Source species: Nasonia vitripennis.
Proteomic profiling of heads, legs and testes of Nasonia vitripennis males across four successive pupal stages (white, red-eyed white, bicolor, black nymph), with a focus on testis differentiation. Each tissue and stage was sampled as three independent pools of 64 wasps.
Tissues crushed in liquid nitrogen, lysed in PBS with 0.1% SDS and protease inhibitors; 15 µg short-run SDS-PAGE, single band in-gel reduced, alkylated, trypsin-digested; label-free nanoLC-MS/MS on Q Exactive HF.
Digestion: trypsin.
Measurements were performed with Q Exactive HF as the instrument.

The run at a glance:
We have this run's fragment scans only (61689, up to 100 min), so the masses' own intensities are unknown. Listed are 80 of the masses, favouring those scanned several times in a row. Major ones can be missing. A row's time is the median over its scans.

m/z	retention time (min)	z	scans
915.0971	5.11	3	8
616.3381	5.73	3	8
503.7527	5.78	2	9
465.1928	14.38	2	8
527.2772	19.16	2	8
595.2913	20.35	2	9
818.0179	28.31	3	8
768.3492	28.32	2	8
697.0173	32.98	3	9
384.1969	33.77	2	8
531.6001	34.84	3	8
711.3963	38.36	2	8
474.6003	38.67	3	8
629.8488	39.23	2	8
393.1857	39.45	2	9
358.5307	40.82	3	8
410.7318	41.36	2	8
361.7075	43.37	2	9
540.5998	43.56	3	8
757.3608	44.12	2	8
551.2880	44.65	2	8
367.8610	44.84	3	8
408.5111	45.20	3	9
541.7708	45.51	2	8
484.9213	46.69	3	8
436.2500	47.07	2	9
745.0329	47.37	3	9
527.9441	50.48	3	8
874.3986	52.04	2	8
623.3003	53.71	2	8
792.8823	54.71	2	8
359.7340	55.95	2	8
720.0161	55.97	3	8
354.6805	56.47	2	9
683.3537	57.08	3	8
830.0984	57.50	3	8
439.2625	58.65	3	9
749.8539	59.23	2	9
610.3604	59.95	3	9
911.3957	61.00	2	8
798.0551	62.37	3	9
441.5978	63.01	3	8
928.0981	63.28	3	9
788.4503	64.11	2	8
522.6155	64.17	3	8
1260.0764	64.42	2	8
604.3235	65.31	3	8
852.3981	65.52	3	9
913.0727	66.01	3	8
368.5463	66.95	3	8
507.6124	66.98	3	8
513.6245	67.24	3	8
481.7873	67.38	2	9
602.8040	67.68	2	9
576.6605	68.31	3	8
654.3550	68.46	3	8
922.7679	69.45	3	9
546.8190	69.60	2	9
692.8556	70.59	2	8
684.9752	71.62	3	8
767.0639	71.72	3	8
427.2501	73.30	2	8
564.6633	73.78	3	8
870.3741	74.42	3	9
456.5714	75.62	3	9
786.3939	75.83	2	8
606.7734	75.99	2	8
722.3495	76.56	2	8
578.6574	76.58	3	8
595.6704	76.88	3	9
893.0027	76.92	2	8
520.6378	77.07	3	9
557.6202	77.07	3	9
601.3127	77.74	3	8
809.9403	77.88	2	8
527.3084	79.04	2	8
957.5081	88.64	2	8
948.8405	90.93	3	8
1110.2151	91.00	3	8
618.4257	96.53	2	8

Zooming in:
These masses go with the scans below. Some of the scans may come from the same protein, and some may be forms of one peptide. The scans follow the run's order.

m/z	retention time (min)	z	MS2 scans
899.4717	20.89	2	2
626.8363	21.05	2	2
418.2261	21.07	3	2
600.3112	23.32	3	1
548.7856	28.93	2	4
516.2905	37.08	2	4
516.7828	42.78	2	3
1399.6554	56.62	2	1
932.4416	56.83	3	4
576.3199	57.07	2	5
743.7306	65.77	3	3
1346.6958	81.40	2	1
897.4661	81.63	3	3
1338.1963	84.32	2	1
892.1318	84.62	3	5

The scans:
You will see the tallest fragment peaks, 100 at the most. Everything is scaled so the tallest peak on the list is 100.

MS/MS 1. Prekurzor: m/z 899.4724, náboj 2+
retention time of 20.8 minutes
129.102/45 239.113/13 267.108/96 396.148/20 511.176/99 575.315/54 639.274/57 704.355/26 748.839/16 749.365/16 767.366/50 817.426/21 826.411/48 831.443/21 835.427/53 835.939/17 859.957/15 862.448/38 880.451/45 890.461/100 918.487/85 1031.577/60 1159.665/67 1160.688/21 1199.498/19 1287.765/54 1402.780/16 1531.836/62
Rank 1: HEEDKKITLEGNGSLK (confidence 99%)
Ions assigned: 575.315 y6+ | 704.355 y7+ | 817.426 y8+ | 918.487 y9+ | 1031.577 y10+ | 1159.665 y11+ | 1287.765 y12+ | 1402.780 y13+ | 1531.836 y14+ | 267.108 b2+ | 396.148 b3+ | 511.176 b4+ | 639.274 b5+ | 767.366 b6+ | 880.451 b7+ | 826.411 b15++ | 129.102 y1-H2O+ | 749.365 b6-H2O+ | 862.448 b7-H2O+ | 239.113 a2+ | 890.461 precursor-H2O++

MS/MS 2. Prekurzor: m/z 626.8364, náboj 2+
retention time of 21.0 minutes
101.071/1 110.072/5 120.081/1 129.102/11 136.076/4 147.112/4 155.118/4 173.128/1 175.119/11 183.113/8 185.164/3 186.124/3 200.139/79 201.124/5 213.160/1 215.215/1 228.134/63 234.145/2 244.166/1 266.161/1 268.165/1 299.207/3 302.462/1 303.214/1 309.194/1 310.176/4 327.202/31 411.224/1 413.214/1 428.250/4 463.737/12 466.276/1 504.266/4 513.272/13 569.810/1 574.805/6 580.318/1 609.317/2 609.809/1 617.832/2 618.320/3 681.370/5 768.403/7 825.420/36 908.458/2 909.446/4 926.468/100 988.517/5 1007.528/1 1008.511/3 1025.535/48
Rank 1: NLVTGSTNYKR (confidence 99%)
Ions assigned: 175.119 y1+ | 303.214 y2+ | 466.276 y3+ | 580.318 y4+ | 681.370 y5+ | 768.403 y6+ | 825.420 y7+ | 413.214 y7++ | 926.468 y8+ | 463.737 y8++ | 1025.535 y9+ | 513.272 y9++ | 569.810 y10++ | 228.134 b2+ | 327.202 b3+ | 428.250 b4+ | 908.458 y8-H2O+ | 909.446 y8-NH3+ | 1007.528 y9-H2O+ | 1008.511 y9-NH3+ | 504.266 y9-H2O++ | 309.194 b3-H2O+ | 310.176 b3-NH3+ | 411.224 b4-NH3+ | 200.139 a2+ | 299.207 a3+ | 617.832 precursor-H2O++ | 618.320 precursor-NH3++ | 173.128 int. VT-CO | 183.113 int. VT-H2O | 185.164 int. LV-CO | 201.124 int. VT | 213.160 int. LV | 136.076 Imm-Y

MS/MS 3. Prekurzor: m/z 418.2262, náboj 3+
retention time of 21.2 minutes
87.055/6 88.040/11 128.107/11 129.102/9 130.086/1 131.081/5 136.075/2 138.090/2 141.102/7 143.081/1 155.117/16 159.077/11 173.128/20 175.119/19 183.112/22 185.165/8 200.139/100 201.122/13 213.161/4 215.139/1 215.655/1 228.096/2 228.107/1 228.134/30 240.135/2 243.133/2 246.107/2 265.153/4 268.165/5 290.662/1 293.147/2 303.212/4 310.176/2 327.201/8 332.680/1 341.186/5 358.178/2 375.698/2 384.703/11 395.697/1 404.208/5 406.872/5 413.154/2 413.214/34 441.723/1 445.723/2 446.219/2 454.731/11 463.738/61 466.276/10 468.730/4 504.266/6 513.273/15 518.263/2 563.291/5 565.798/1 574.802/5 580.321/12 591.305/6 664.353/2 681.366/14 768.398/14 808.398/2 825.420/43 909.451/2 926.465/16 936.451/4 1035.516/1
The same neutral mass as scan 2, in a different charge state and at about the same time. Shared peaks include that scan's y4+, y5+, y6+, y7+, y7++, y8+, y8++ and y9++.
Rank 1: NLVTGSTNYKR (confidence 99%)
Ions assigned: 175.119 y1+ | 303.212 y2+ | 466.276 y3+ | 580.321 y4+ | 290.662 y4++ | 681.366 y5+ | 341.186 y5++ | 768.398 y6+ | 384.703 y6++ | 825.420 y7+ | 413.214 y7++ | 926.465 y8+ | 463.738 y8++ | 513.273 y9++ | 228.134 b2+ | 327.201 b3+ | 563.291 y4-NH3+ | 375.698 y6-H2O++ | 808.398 y7-NH3+ | 404.208 y7-H2O++ | 454.731 y8-H2O++ | 504.266 y9-H2O++ | 310.176 b3-NH3+ | 87.055 a1+ | 200.139 a2+ | 131.081 int. TG-CO | 159.077 int. TG | 173.128 int. VT-CO | 183.112 int. VT-H2O | 185.165 int. LV-CO | 201.122 int. VT | 213.161 int. LV | 228.096 int. TGS-H2O | 246.107 int. TGS | 136.075 Imm-Y

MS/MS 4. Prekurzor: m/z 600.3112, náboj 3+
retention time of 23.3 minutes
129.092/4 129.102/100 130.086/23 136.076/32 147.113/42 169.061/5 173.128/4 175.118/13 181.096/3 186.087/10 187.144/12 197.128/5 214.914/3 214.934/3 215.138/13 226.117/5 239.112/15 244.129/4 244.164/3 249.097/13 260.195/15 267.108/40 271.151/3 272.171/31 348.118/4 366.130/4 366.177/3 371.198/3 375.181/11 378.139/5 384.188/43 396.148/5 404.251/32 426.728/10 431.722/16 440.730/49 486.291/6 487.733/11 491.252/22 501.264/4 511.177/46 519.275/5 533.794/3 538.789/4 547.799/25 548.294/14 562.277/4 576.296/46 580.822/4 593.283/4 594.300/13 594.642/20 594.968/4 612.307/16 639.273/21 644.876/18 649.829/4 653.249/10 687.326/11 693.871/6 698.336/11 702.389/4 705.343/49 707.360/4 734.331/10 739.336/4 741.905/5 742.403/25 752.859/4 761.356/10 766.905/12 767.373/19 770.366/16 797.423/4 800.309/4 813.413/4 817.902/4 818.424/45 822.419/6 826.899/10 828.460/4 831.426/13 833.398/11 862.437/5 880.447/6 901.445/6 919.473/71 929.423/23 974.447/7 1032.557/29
Against scan 1, the neutral mass is about 0.98 Da heavier. Shared peaks include scan 1's b2+, b3+, b4+, b5+, b6+ and b7+. Shifted by that mass, divided by the ion's charge: scan 1's b15++ to 826.899, y6+ to 576.296, y7+ to 705.343, y8+ to 818.424, y9+ to 919.473.
Rank 1: HEEDKKITLEGN(+0.98)GSLK (confidence 99%)
Ions assigned: 147.113 y1+ | 260.195 y2+ | 404.251 y4+ | 519.275 y5+ | 576.296 y6+ | 705.343 y7+ | 818.424 y8+ | 919.473 y9+ | 1032.557 y10+ | 580.822 y11++ | 644.876 y12++ | 702.389 y13++ | 766.905 y14++ | 831.426 y15++ | 267.108 b2+ | 396.148 b3+ | 511.177 b4+ | 639.273 b5+ | 767.373 b6+ | 384.188 b6++ | 880.447 b7+ | 440.730 b7++ | 491.252 b8++ | 547.799 b9++ | 612.307 b10++ | 698.336 b12++ | 770.366 b14++ | 826.899 b15++ | 129.102 y1-H2O+ | 130.086 y1-NH3+ | 501.264 y5-H2O+ | 687.326 y7-H2O+ | 901.445 y9-H2O+ | 693.871 y13-NH3++ | 822.419 y15-H2O++ | 249.097 b2-H2O+ | 378.139 b3-H2O+ | 375.181 b6-H2O++ | 862.437 b7-H2O+ | 431.722 b7-H2O++ | 538.789 b9-H2O++ | 761.356 b14-H2O++ | 817.902 b15-H2O++ | 239.112 a2+ | 594.300 precursor-H2O+++ | 594.642 precursor-NH3+++ | 187.144 int. IT-CO | 197.128 int. IT-H2O | 215.138 int. IT | 244.129 int. DK

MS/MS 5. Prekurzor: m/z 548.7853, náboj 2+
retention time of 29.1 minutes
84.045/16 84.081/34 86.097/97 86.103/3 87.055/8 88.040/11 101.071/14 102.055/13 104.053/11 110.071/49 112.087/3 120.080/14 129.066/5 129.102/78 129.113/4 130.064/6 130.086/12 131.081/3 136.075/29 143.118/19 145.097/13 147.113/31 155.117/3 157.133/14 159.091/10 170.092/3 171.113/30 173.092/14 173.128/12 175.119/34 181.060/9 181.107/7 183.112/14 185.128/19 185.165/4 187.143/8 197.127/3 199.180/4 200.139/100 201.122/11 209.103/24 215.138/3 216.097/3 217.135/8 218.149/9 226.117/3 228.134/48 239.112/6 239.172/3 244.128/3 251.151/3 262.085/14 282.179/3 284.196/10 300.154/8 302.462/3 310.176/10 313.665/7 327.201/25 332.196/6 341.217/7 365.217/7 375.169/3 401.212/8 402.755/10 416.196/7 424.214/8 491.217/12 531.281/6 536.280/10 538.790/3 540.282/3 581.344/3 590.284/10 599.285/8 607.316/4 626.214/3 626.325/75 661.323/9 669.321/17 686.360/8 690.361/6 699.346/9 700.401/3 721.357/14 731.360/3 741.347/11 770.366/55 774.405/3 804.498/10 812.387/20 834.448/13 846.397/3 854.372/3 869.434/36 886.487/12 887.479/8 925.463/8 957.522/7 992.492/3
Compared with scan 3, this peptide measures about 156.10 Da lighter. Recurring here: scan 3's b2+ and b3+. Moved by the same mass: that scan's y2+ to 147.113 (y1+ here), y3+ to 310.176 (y2+ here), y4+ to 424.214 (y3+ here), y7+ to 669.321 (y6+ here), y8+ to 770.366 (y7+ here).
Rank 1: NLVTGSTNYK (confidence 99%)
Ions assigned: 147.113 y1+ | 310.176 y2+ | 424.214 y3+ | 669.321 y6+ | 770.366 y7+ | 869.434 y8+ | 228.134 b2+ | 327.201 b3+ | 129.102 y1-H2O+ | 130.086 y1-NH3+ | 87.055 a1+ | 200.139 a2+ | 84.081 Imm-K-NH3 | 86.097 Imm-L/I | 136.075 Imm-Y

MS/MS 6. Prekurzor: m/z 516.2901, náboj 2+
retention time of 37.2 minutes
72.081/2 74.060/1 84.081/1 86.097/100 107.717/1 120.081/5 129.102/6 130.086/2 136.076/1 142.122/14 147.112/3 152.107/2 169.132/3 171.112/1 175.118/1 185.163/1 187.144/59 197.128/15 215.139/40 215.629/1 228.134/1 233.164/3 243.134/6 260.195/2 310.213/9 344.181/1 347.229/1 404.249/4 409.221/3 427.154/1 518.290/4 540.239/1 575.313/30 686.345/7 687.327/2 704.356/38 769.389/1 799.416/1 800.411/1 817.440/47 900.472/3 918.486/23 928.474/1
Compared with scan 1, this peptide measures about 766.36 Da lighter. The peaks in common include scan 1's y6+, y7+, y8+ and y9+.
Rank 1: ITLEGNGSLK (confidence 99%)
Ions assigned: 147.112 y1+ | 260.195 y2+ | 347.229 y3+ | 404.249 y4+ | 518.290 y5+ | 575.313 y6+ | 704.356 y7+ | 817.440 y8+ | 409.221 y8++ | 918.486 y9+ | 215.139 b2+ | 129.102 y1-H2O+ | 130.086 y1-NH3+ | 686.345 y7-H2O+ | 687.327 y7-NH3+ | 800.411 y8-NH3+ | 900.472 y9-H2O+ | 197.128 b2-H2O+ | 310.213 b3-H2O+ | 187.144 a2+ | 243.134 int. LE | 344.181 int. TLE | 74.060 Imm-T | 84.081 Imm-K-NH3 | 86.097 Imm-L/I

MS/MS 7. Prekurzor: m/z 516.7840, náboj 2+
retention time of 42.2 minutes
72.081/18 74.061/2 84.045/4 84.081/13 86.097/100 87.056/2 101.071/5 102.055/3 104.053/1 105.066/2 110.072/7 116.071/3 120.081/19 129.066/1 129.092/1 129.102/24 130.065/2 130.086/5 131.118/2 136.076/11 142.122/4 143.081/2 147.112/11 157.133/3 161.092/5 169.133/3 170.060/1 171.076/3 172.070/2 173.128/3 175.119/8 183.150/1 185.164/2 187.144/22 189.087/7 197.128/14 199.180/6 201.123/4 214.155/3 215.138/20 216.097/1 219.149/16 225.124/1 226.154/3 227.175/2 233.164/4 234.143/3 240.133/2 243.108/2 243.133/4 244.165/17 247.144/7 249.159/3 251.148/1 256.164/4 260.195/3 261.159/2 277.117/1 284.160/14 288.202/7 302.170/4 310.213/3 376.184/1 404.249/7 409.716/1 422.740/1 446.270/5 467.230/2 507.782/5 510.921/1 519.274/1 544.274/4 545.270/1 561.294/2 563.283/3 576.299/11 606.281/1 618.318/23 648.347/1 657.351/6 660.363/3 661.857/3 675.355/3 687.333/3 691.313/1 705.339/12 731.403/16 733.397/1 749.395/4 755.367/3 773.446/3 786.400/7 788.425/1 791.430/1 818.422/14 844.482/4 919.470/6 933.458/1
Relative to scan 6, this peptide measures about 0.99 Da heavier. Shared peaks include that scan's b2+, y1+, y2+ and y4+. Shifted by that mass, divided by the ion's charge: that scan's y5+ to 519.274, y6+ to 576.299, y7+ to 705.339, y8+ to 818.422, y8++ to 409.716.
Rank 1: ITLEGN(+0.98)GSLK (confidence 99%)
Ions assigned: 147.112 y1+ | 260.195 y2+ | 404.249 y4+ | 519.274 y5+ | 576.299 y6+ | 705.339 y7+ | 818.422 y8+ | 409.716 y8++ | 919.470 y9+ | 215.138 b2+ | 129.102 y1-H2O+ | 130.086 y1-NH3+ | 687.333 y7-H2O+ | 197.128 b2-H2O+ | 310.213 b3-H2O+ | 187.144 a2+ | 74.061 Imm-T | 84.045 Imm-E-H2O | 84.081 Imm-K-NH3 | 86.097 Imm-L/I | 102.055 Imm-E

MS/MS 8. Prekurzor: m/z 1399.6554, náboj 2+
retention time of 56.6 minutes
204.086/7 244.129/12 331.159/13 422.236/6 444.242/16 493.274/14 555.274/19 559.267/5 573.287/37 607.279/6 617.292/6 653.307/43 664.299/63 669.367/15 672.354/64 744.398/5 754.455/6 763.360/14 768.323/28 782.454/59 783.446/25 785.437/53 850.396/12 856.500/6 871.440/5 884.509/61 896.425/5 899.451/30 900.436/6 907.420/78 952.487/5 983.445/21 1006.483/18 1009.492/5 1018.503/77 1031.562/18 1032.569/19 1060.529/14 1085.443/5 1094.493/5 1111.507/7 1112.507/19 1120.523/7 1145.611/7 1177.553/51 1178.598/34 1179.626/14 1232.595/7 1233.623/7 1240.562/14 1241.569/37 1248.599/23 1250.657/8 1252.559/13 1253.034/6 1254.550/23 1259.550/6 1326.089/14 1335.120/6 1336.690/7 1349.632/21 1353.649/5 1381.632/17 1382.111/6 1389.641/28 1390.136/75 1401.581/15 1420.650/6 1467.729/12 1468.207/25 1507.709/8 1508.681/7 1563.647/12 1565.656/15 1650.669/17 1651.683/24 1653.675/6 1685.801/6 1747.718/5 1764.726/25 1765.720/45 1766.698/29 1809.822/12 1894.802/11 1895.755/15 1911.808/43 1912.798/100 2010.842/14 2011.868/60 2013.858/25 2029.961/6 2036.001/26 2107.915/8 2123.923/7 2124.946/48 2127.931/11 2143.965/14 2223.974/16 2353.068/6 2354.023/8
Rank 1: LSDKEVLVFN(+0.98)SYC(+57.02)EQSKDC(+57.02)AQFK as its M+2 isotope (confidence 70%); else LSDKEVLVFNSYC(+57.02)EQSKDC(+57.02)AQFK as its M+3 isotope (confidence 20%)
Ions assigned for the first candidate: 422.236 y3+ | 493.274 y4+ | 653.307 y5+ | 768.323 y6+ | 896.425 y7+ | 983.445 y8+ | 1111.507 y9+ | 1240.562 y10+ | 1563.647 y12+ | 1650.669 y13+ | 1765.720 y14+ | 1912.798 y15+ | 2011.868 y16+ | 2124.946 y17+ | 2223.974 y18+ | 1112.507 y18++ | 2353.068 y19+ | 444.242 b4+ | 573.287 b5+ | 672.354 b6+ | 785.437 b7+ | 884.509 b8+ | 1031.562 b9+ | 1233.623 b11+ | 1685.801 b14+ | 907.420 b15++ | 2143.965 b18+ | 1094.493 y9-NH3+ | 1747.718 y14-H2O+ | 1894.802 y15-H2O+ | 1895.755 y15-NH3+ | 2107.915 y17-NH3+ | 555.274 b5-H2O+ | 1006.483 b17-NH3++ | 1389.641 precursor-H2O++ | 1390.136 precursor-NH3++ | 244.129 int. DK | 331.159 int. SDK | 1032.569 b9+ iso1 | 1241.569 y10+ iso1 | 1651.683 y13+ iso1

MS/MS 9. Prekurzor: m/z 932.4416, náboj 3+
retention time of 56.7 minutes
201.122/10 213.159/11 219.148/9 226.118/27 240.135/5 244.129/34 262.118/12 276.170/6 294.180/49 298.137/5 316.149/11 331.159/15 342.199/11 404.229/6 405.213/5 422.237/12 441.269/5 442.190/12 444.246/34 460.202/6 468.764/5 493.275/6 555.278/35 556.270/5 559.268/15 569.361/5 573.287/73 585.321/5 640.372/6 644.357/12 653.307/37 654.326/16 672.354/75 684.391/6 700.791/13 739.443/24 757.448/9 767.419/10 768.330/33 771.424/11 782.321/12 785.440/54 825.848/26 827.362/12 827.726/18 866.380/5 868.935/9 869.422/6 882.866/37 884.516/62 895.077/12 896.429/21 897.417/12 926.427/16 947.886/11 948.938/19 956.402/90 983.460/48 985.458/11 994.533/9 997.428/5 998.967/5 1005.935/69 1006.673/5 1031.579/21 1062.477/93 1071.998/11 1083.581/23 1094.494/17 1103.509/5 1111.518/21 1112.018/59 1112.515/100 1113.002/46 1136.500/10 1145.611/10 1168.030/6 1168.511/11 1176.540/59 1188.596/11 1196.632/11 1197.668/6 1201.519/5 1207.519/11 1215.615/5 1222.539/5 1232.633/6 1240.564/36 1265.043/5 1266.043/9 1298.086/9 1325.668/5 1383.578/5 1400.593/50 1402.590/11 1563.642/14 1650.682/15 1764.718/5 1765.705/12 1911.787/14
Rank 1: LSDKEVLVFNSYC(+57.02)EQSKDC(+57.02)AQFK (confidence 99%)
Ions assigned: 294.180 y2+ | 422.237 y3+ | 493.275 y4+ | 653.307 y5+ | 768.330 y6+ | 896.429 y7+ | 983.460 y8+ | 1111.518 y9+ | 556.270 y9++ | 1240.564 y10+ | 1400.593 y11+ | 700.791 y11++ | 1563.642 y12+ | 782.321 y12++ | 1650.682 y13+ | 825.848 y13++ | 1764.718 y14+ | 882.866 y14++ | 1911.787 y15+ | 956.402 y15++ | 1005.935 y16++ | 1062.477 y17++ | 1112.018 y18++ | 1176.540 y19++ | 1298.086 y21++ | 201.122 b2+ | 316.149 b3+ | 444.246 b4+ | 573.287 b5+ | 672.354 b6+ | 785.440 b7+ | 884.516 b8+ | 1031.579 b9+ | 1145.611 b10+ | 1232.633 b11+ | 1071.998 b18++ | 276.170 y2-H2O+ | 404.229 y3-H2O+ | 405.213 y3-NH3+ | 1094.494 y9-NH3+ | 1222.539 y10-H2O+ | 1383.578 y11-NH3+ | 947.886 y15-NH3++ | 997.428 y16-NH3++ | 1103.509 y18-NH3++ | 1168.030 y19-NH3++ | 298.137 b3-H2O+ | 555.278 b5-H2O+ | 767.419 b7-H2O+ | 1215.615 b11-NH3+ | 644.357 a6+ | 757.448 a7+ | 926.427 precursor-H2O+++ | 213.159 int. VL | 244.129 int. DK | 262.118 int. FN | 331.159 int. SDK | 342.199 int. EVL | 441.269 int. EVLV | 460.202 int. SDKE | 1112.515 y18++ iso1

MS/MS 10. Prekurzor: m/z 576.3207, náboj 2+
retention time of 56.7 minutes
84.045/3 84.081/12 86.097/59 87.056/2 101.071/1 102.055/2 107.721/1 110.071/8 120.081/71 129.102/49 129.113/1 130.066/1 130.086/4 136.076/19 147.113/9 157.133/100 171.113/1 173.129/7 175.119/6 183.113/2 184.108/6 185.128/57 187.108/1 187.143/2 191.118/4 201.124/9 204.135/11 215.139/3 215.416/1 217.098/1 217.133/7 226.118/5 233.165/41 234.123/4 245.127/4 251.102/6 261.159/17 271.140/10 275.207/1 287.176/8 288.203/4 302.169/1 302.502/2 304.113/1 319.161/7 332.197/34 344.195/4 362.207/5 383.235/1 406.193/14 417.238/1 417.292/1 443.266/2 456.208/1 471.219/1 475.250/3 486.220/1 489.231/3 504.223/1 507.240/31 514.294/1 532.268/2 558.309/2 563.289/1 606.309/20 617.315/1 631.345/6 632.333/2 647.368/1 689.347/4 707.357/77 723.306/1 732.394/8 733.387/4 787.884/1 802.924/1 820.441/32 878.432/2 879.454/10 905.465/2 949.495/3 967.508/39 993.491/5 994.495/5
Rank 1: AIFITVTSDGK (confidence 99%)
Ions assigned: 147.113 y1+ | 204.135 y2+ | 319.161 y3+ | 406.193 y4+ | 507.240 y5+ | 606.309 y6+ | 707.357 y7+ | 820.441 y8+ | 967.508 y9+ | 185.128 b2+ | 332.197 b3+ | 129.102 y1-H2O+ | 130.086 y1-NH3+ | 187.108 y2-NH3+ | 489.231 y5-H2O+ | 689.347 y7-H2O+ | 949.495 y9-H2O+ | 475.250 y9-H2O++ | 157.133 a2+ | 173.129 int. TV-CO | 183.113 int. TV-H2O | 187.143 int. IT-CO | 201.124 int. TV | 215.139 int. IT | 233.165 int. IF-CO | 261.159 int. IF | 302.169 int. TVT | 304.113 int. TSD | 344.195 int. FIT-H2O | 362.207 int. FIT | 84.081 Imm-K-NH3 | 86.097 Imm-L/I | 120.081 Imm-F

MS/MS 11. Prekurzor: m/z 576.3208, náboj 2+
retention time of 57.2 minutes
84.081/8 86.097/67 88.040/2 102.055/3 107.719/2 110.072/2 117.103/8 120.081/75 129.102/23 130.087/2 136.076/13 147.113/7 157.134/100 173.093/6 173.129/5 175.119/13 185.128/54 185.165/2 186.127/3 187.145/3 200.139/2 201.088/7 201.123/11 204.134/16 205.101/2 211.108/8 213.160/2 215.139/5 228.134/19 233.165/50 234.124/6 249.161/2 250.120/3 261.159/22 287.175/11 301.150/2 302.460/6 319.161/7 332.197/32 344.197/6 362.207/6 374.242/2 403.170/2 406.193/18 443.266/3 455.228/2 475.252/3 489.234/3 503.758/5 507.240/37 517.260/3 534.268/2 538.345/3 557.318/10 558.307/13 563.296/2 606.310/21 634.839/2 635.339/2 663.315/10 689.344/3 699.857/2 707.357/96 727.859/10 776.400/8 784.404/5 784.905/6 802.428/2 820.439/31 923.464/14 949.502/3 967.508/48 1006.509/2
Same precursor as scan 10. Recurring here: that scan's y2+, y3+, y4+, y5+, y6+, y7+, y8+ and y9+.
Rank 1: AIFITVTSDGK (confidence 99%)
Ions assigned: 147.113 y1+ | 204.134 y2+ | 319.161 y3+ | 406.193 y4+ | 507.240 y5+ | 606.310 y6+ | 707.357 y7+ | 820.439 y8+ | 967.508 y9+ | 185.128 b2+ | 332.197 b3+ | 129.102 y1-H2O+ | 130.087 y1-NH3+ | 301.150 y3-H2O+ | 489.234 y5-H2O+ | 689.344 y7-H2O+ | 802.428 y8-H2O+ | 949.502 y9-H2O+ | 475.252 y9-H2O++ | 157.134 a2+ | 173.129 int. TV-CO | 187.145 int. IT-CO | 201.123 int. TV | 215.139 int. IT | 233.165 int. IF-CO | 261.159 int. IF | 344.197 int. FIT-H2O | 362.207 int. FIT | 374.242 int. IFI | 84.081 Imm-K-NH3 | 86.097 Imm-L/I | 88.040 Imm-D | 120.081 Imm-F

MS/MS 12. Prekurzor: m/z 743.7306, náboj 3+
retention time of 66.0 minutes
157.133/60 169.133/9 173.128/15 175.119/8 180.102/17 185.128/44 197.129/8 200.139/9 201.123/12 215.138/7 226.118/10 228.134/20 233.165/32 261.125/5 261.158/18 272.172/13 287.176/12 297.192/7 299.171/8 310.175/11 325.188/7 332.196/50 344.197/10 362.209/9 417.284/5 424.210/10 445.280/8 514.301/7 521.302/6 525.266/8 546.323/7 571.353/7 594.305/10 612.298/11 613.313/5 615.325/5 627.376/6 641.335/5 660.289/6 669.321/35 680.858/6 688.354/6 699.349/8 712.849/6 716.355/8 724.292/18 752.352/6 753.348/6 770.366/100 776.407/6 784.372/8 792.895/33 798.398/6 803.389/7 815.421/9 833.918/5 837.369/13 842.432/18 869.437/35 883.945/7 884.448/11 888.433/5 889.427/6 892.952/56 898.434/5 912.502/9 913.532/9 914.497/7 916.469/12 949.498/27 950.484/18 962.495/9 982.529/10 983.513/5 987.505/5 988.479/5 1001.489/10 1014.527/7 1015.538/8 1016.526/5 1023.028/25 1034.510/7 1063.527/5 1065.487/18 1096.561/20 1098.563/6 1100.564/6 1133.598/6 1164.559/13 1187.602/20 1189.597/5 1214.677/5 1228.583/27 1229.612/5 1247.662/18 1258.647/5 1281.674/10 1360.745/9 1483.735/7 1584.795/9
Against scan 11, this peptide measures about 1077.54 Da heavier. Shared peaks include scan 11's b2+ and b3+. Shifted by that mass: scan 11's y2+ to 1281.674 (y12+ here), y4+ to 1483.735 (y14+ here), y5+ to 1584.795 (y15+ here).
Rank 1: AIFITVTSDGKNLVTGSTNYK (confidence 99%)
Ions assigned: 310.175 y2+ | 525.266 y4+ | 612.298 y5+ | 669.321 y6+ | 770.366 y7+ | 869.437 y8+ | 1096.561 y10+ | 1281.674 y12+ | 1483.735 y14+ | 1584.795 y15+ | 792.895 y15++ | 842.432 y16++ | 892.952 y17++ | 949.498 y18++ | 1023.028 y19++ | 185.128 b2+ | 332.196 b3+ | 445.280 b4+ | 546.323 b5+ | 1247.662 b12+ | 1360.745 b13+ | 752.352 y7-H2O+ | 833.918 y16-NH3++ | 883.945 y17-H2O++ | 884.448 y17-NH3++ | 987.505 b10-H2O+ | 615.325 b12-H2O++ | 157.133 a2+ | 417.284 a4+ | 173.128 int. TV-CO | 197.129 int. IT-H2O | 200.139 int. NL-CO | 201.123 int. TV | 215.138 int. IT | 228.134 int. NL | 233.165 int. IF-CO | 261.158 int. IF | 344.197 int. FIT-H2O | 362.209 int. FIT

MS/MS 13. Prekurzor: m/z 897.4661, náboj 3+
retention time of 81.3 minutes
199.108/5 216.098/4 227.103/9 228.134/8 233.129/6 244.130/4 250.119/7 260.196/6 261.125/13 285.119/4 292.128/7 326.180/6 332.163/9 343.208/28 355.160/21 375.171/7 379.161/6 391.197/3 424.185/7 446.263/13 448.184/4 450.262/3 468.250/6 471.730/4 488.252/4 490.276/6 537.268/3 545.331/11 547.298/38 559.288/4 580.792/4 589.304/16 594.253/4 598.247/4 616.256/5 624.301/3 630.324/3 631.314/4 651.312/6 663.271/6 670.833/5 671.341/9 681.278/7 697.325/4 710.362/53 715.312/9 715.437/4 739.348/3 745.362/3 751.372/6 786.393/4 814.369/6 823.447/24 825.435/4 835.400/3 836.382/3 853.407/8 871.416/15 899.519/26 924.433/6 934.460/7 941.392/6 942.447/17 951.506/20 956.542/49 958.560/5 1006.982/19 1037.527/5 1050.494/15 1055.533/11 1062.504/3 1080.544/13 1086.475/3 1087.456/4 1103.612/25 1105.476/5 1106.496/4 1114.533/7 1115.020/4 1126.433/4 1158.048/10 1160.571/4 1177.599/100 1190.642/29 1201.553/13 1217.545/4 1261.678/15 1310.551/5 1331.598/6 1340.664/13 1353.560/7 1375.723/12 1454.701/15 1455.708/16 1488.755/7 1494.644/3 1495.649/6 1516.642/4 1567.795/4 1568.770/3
Rank 1: ENDKEVGVAIM(+15.99)LNASFGPSGIVGELK (confidence 99%)
Ions assigned: 260.196 y2+ | 446.263 y4+ | 545.331 y5+ | 715.437 y7+ | 899.519 y9+ | 450.262 y9++ | 956.542 y10+ | 1103.612 y11+ | 1190.642 y12+ | 1261.678 y13+ | 1375.723 y14+ | 616.256 b5+ | 715.312 b6+ | 871.416 b8+ | 942.447 b9+ | 471.730 b9++ | 1055.533 b10+ | 951.506 y19-NH3++ | 598.247 b5-H2O+ | 697.325 b6-H2O+ | 853.407 b8-H2O+ | 924.433 b9-H2O+ | 1037.527 b10-H2O+ | 1114.533 b22-NH3++ | 216.098 a2+ | 228.134 int. GVA | 292.128 int. SFG | 332.163 int. AIM(+15.99) | 375.171 int. M(+15.99)LN | 488.252 int. IM(+15.99)LN

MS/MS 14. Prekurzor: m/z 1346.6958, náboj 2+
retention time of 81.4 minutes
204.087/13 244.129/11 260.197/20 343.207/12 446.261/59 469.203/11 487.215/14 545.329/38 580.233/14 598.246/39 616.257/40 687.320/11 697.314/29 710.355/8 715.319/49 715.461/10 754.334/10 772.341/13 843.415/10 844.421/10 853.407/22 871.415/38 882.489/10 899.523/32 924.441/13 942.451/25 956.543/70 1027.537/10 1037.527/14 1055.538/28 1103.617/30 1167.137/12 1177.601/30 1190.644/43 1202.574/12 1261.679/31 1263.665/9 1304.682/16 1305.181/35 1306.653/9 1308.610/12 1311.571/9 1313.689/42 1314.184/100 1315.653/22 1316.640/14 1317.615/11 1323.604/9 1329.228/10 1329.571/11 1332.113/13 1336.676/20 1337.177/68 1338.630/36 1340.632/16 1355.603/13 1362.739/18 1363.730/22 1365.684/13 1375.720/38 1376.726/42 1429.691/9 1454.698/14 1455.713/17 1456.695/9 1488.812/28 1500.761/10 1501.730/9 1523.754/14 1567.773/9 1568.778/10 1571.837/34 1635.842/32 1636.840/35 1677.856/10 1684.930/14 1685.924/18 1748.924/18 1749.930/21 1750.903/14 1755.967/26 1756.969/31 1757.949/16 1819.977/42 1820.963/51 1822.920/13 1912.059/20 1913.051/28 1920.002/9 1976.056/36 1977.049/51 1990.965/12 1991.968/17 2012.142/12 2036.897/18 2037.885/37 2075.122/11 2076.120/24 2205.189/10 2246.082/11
Rank 1: ENDKEVGVAIM(+15.99)LNASFGPSGIVGELK as its M+2 isotope (confidence 99%)
Ions assigned: 260.197 y2+ | 446.261 y4+ | 545.329 y5+ | 899.523 y9+ | 956.543 y10+ | 1103.617 y11+ | 1190.644 y12+ | 1261.679 y13+ | 1375.720 y14+ | 1488.812 y15+ | 1635.842 y16+ | 1748.924 y17+ | 1819.977 y18+ | 1976.056 y20+ | 2075.122 y21+ | 487.215 b4+ | 616.257 b5+ | 715.319 b6+ | 772.341 b7+ | 871.415 b8+ | 942.451 b9+ | 1055.538 b10+ | 1202.574 b11+ | 1315.653 b12+ | 1429.691 b13+ | 882.489 y9-NH3+ | 1571.837 y16-CH4SO+ | 1684.930 y17-CH4SO+ | 1755.967 y18-CH4SO+ | 1912.059 y20-CH4SO+ | 469.203 b4-H2O+ | 598.246 b5-H2O+ | 697.314 b6-H2O+ | 754.334 b7-H2O+ | 853.407 b8-H2O+ | 924.441 b9-H2O+ | 1037.527 b10-H2O+ | 843.415 a8+ | 1027.537 a10+ | 1313.689 precursor-CH4SO++ | 1336.676 precursor-H2O++ | 1337.177 precursor-NH3++ | 244.129 int. DK | 844.421 a8+ iso1 | 1314.184 precursor-CH4SO++ iso1 | 1376.726 y14+ iso1 | 1636.840 y16+ iso1 | 1685.924 y17-CH4SO+ iso1 | 1749.930 y17+ iso1 | 1756.969 y18-CH4SO+ iso1 | 1913.051 y20-CH4SO+ iso1 | 1977.049 y20+ iso1 | 2076.120 y21+ iso1

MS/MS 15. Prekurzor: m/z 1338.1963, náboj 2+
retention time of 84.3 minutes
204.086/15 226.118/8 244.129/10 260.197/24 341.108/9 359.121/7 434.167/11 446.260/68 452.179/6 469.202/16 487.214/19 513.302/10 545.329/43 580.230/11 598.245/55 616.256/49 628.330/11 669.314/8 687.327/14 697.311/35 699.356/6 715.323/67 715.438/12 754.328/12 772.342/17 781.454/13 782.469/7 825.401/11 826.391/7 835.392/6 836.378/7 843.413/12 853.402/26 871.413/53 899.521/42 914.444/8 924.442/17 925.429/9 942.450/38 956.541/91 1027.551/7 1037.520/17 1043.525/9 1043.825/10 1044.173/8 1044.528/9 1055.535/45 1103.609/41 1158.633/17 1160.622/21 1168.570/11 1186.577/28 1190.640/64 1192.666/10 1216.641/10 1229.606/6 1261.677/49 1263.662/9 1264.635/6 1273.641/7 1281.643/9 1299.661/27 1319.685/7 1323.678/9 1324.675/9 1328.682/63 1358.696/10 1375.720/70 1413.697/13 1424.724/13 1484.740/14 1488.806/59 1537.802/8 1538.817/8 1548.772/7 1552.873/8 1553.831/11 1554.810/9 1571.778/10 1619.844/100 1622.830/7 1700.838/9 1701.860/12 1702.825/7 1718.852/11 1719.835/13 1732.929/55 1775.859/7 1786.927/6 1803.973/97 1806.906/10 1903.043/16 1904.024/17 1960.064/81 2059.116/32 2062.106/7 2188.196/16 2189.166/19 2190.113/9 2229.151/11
Rank 1: ENDKEVGVAIMLNASFGPSGIVGELK as its M+1 isotope (confidence 99%)
Ions assigned: 260.197 y2+ | 446.260 y4+ | 545.329 y5+ | 715.438 y7+ | 899.521 y9+ | 956.541 y10+ | 1103.609 y11+ | 1190.640 y12+ | 1261.677 y13+ | 1375.720 y14+ | 1488.806 y15+ | 1619.844 y16+ | 1732.929 y17+ | 1803.973 y18+ | 1903.043 y19+ | 1960.064 y20+ | 2059.116 y21+ | 1158.633 y23++ | 359.121 b3+ | 487.214 b4+ | 616.256 b5+ | 715.323 b6+ | 772.342 b7+ | 871.413 b8+ | 942.450 b9+ | 1055.535 b10+ | 1186.577 b11+ | 1299.661 b12+ | 1413.697 b13+ | 1484.740 b14+ | 1571.778 b15+ | 1718.852 b16+ | 1775.859 b17+ | 1264.635 b25++ | 1358.696 y14-NH3+ | 1786.927 y18-NH3+ | 341.108 b3-H2O+ | 469.202 b4-H2O+ | 598.245 b5-H2O+ | 697.311 b6-H2O+ | 754.328 b7-H2O+ | 853.402 b8-H2O+ | 924.442 b9-H2O+ | 925.429 b9-NH3+ | 1037.520 b10-H2O+ | 1168.570 b11-H2O+ | 1281.643 b12-H2O+ | 1700.838 b16-H2O+ | 687.327 a6+ | 1328.682 precursor-H2O++ | 244.129 int. DK

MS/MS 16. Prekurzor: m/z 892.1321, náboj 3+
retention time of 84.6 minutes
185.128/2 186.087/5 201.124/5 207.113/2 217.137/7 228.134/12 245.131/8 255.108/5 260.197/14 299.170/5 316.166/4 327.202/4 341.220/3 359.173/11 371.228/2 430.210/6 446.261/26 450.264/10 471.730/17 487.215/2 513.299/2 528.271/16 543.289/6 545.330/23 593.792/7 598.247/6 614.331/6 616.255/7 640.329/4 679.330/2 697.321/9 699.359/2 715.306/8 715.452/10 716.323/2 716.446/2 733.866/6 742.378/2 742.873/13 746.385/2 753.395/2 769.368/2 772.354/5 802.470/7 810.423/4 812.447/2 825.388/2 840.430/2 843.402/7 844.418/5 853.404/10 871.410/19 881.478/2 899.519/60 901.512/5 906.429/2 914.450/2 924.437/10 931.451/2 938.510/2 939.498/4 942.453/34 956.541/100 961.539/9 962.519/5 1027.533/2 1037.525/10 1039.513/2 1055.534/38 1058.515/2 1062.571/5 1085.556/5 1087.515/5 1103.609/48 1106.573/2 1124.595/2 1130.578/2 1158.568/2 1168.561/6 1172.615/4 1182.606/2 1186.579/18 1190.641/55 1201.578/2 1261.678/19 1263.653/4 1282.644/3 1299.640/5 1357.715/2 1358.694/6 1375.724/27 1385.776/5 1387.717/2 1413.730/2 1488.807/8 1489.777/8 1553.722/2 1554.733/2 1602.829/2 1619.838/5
Against scan 13, the neutral mass is about 16.00 Da lighter. Shared peaks include that scan's y5+, y9+, y9++, y10+, y11+, y12+, y13+ and y14+.
Rank 1: ENDKEVGVAIMLNASFGPSGIVGELK (confidence 99%)
Ions assigned: 260.197 y2+ | 446.261 y4+ | 545.330 y5+ | 802.470 y8+ | 899.519 y9+ | 450.264 y9++ | 956.541 y10+ | 1103.609 y11+ | 1190.641 y12+ | 1261.678 y13+ | 1375.724 y14+ | 1488.807 y15+ | 1619.838 y16+ | 810.423 y16++ | 487.215 b4+ | 616.255 b5+ | 772.354 b7+ | 871.410 b8+ | 942.453 b9+ | 471.730 b9++ | 1055.534 b10+ | 528.271 b10++ | 1186.579 b11+ | 593.792 b11++ | 742.873 b14++ | 371.228 y3-H2O+ | 1357.715 y14-H2O+ | 1358.694 y14-NH3+ | 1602.829 y16-NH3+ | 598.247 b5-H2O+ | 697.321 b6-H2O+ | 853.404 b8-H2O+ | 924.437 b9-H2O+ | 1037.525 b10-H2O+ | 1168.561 b11-H2O+ | 1282.644 b12-NH3+ | 733.866 b14-H2O++ | 1554.733 b15-NH3+ | 185.128 int. AI | 186.087 int. NA | 217.137 int. IM-CO | 228.134 int. LN | 245.131 int. IM | 299.170 int. LNA | 316.166 int. AIM | 327.202 int. VGVA | 341.220 int. GVAI | 359.173 int. MLN | 430.210 int. MLNA

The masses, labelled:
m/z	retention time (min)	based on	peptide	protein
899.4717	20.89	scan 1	HEEDKKITLEGNGSLK	Apolipophorins (A0A7M7G5E8)
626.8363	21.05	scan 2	NLVTGSTNYKR	Apolipophorins (A0A7M7G5E8)
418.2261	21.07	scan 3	NLVTGSTNYKR	Apolipophorins (A0A7M7G5E8)
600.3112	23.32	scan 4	HEEDKKITLEGN(+0.98)GSLK	Apolipophorins (A0A7M7G5E8)
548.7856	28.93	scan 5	NLVTGSTNYK	Apolipophorins (A0A7M7G5E8)
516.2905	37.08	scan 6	ITLEGNGSLK	Apolipophorins (A0A7M7G5E8)
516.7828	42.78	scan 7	ITLEGN(+0.98)GSLK	Apolipophorins (A0A7M7G5E8)
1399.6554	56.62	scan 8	LSDKEVLVFN(+0.98)SYC(+57.02)EQSKDC(+57.02)AQFK as its M+2 isotope (uncertain)	Apolipophorins (A0A7M7G5E8)
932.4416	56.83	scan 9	LSDKEVLVFNSYC(+57.02)EQSKDC(+57.02)AQFK	Apolipophorins (A0A7M7G5E8)
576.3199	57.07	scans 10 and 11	AIFITVTSDGK	Apolipophorins (A0A7M7G5E8)
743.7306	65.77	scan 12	AIFITVTSDGKNLVTGSTNYK	Apolipophorins (A0A7M7G5E8)
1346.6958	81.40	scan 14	ENDKEVGVAIM(+15.99)LNASFGPSGIVGELK as its M+2 isotope	Apolipophorins (A0A7M7G5E8)
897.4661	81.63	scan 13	ENDKEVGVAIM(+15.99)LNASFGPSGIVGELK	Apolipophorins (A0A7M7G5E8)
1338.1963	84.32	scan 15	ENDKEVGVAIMLNASFGPSGIVGELK as its M+1 isotope	Apolipophorins (A0A7M7G5E8)
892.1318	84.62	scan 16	ENDKEVGVAIMLNASFGPSGIVGELK	Apolipophorins (A0A7M7G5E8)

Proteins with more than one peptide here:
- Scans 1, 2, 3, 4, 5, 6, 7, 8, 9, 10, 11, 12, 13, 14, 15 and 16: 8 peptides of Apolipophorins (100120378, A0A7M7G5E8). These scans cover residues 1970-2007 and 2027-2075 of its 3385 residues.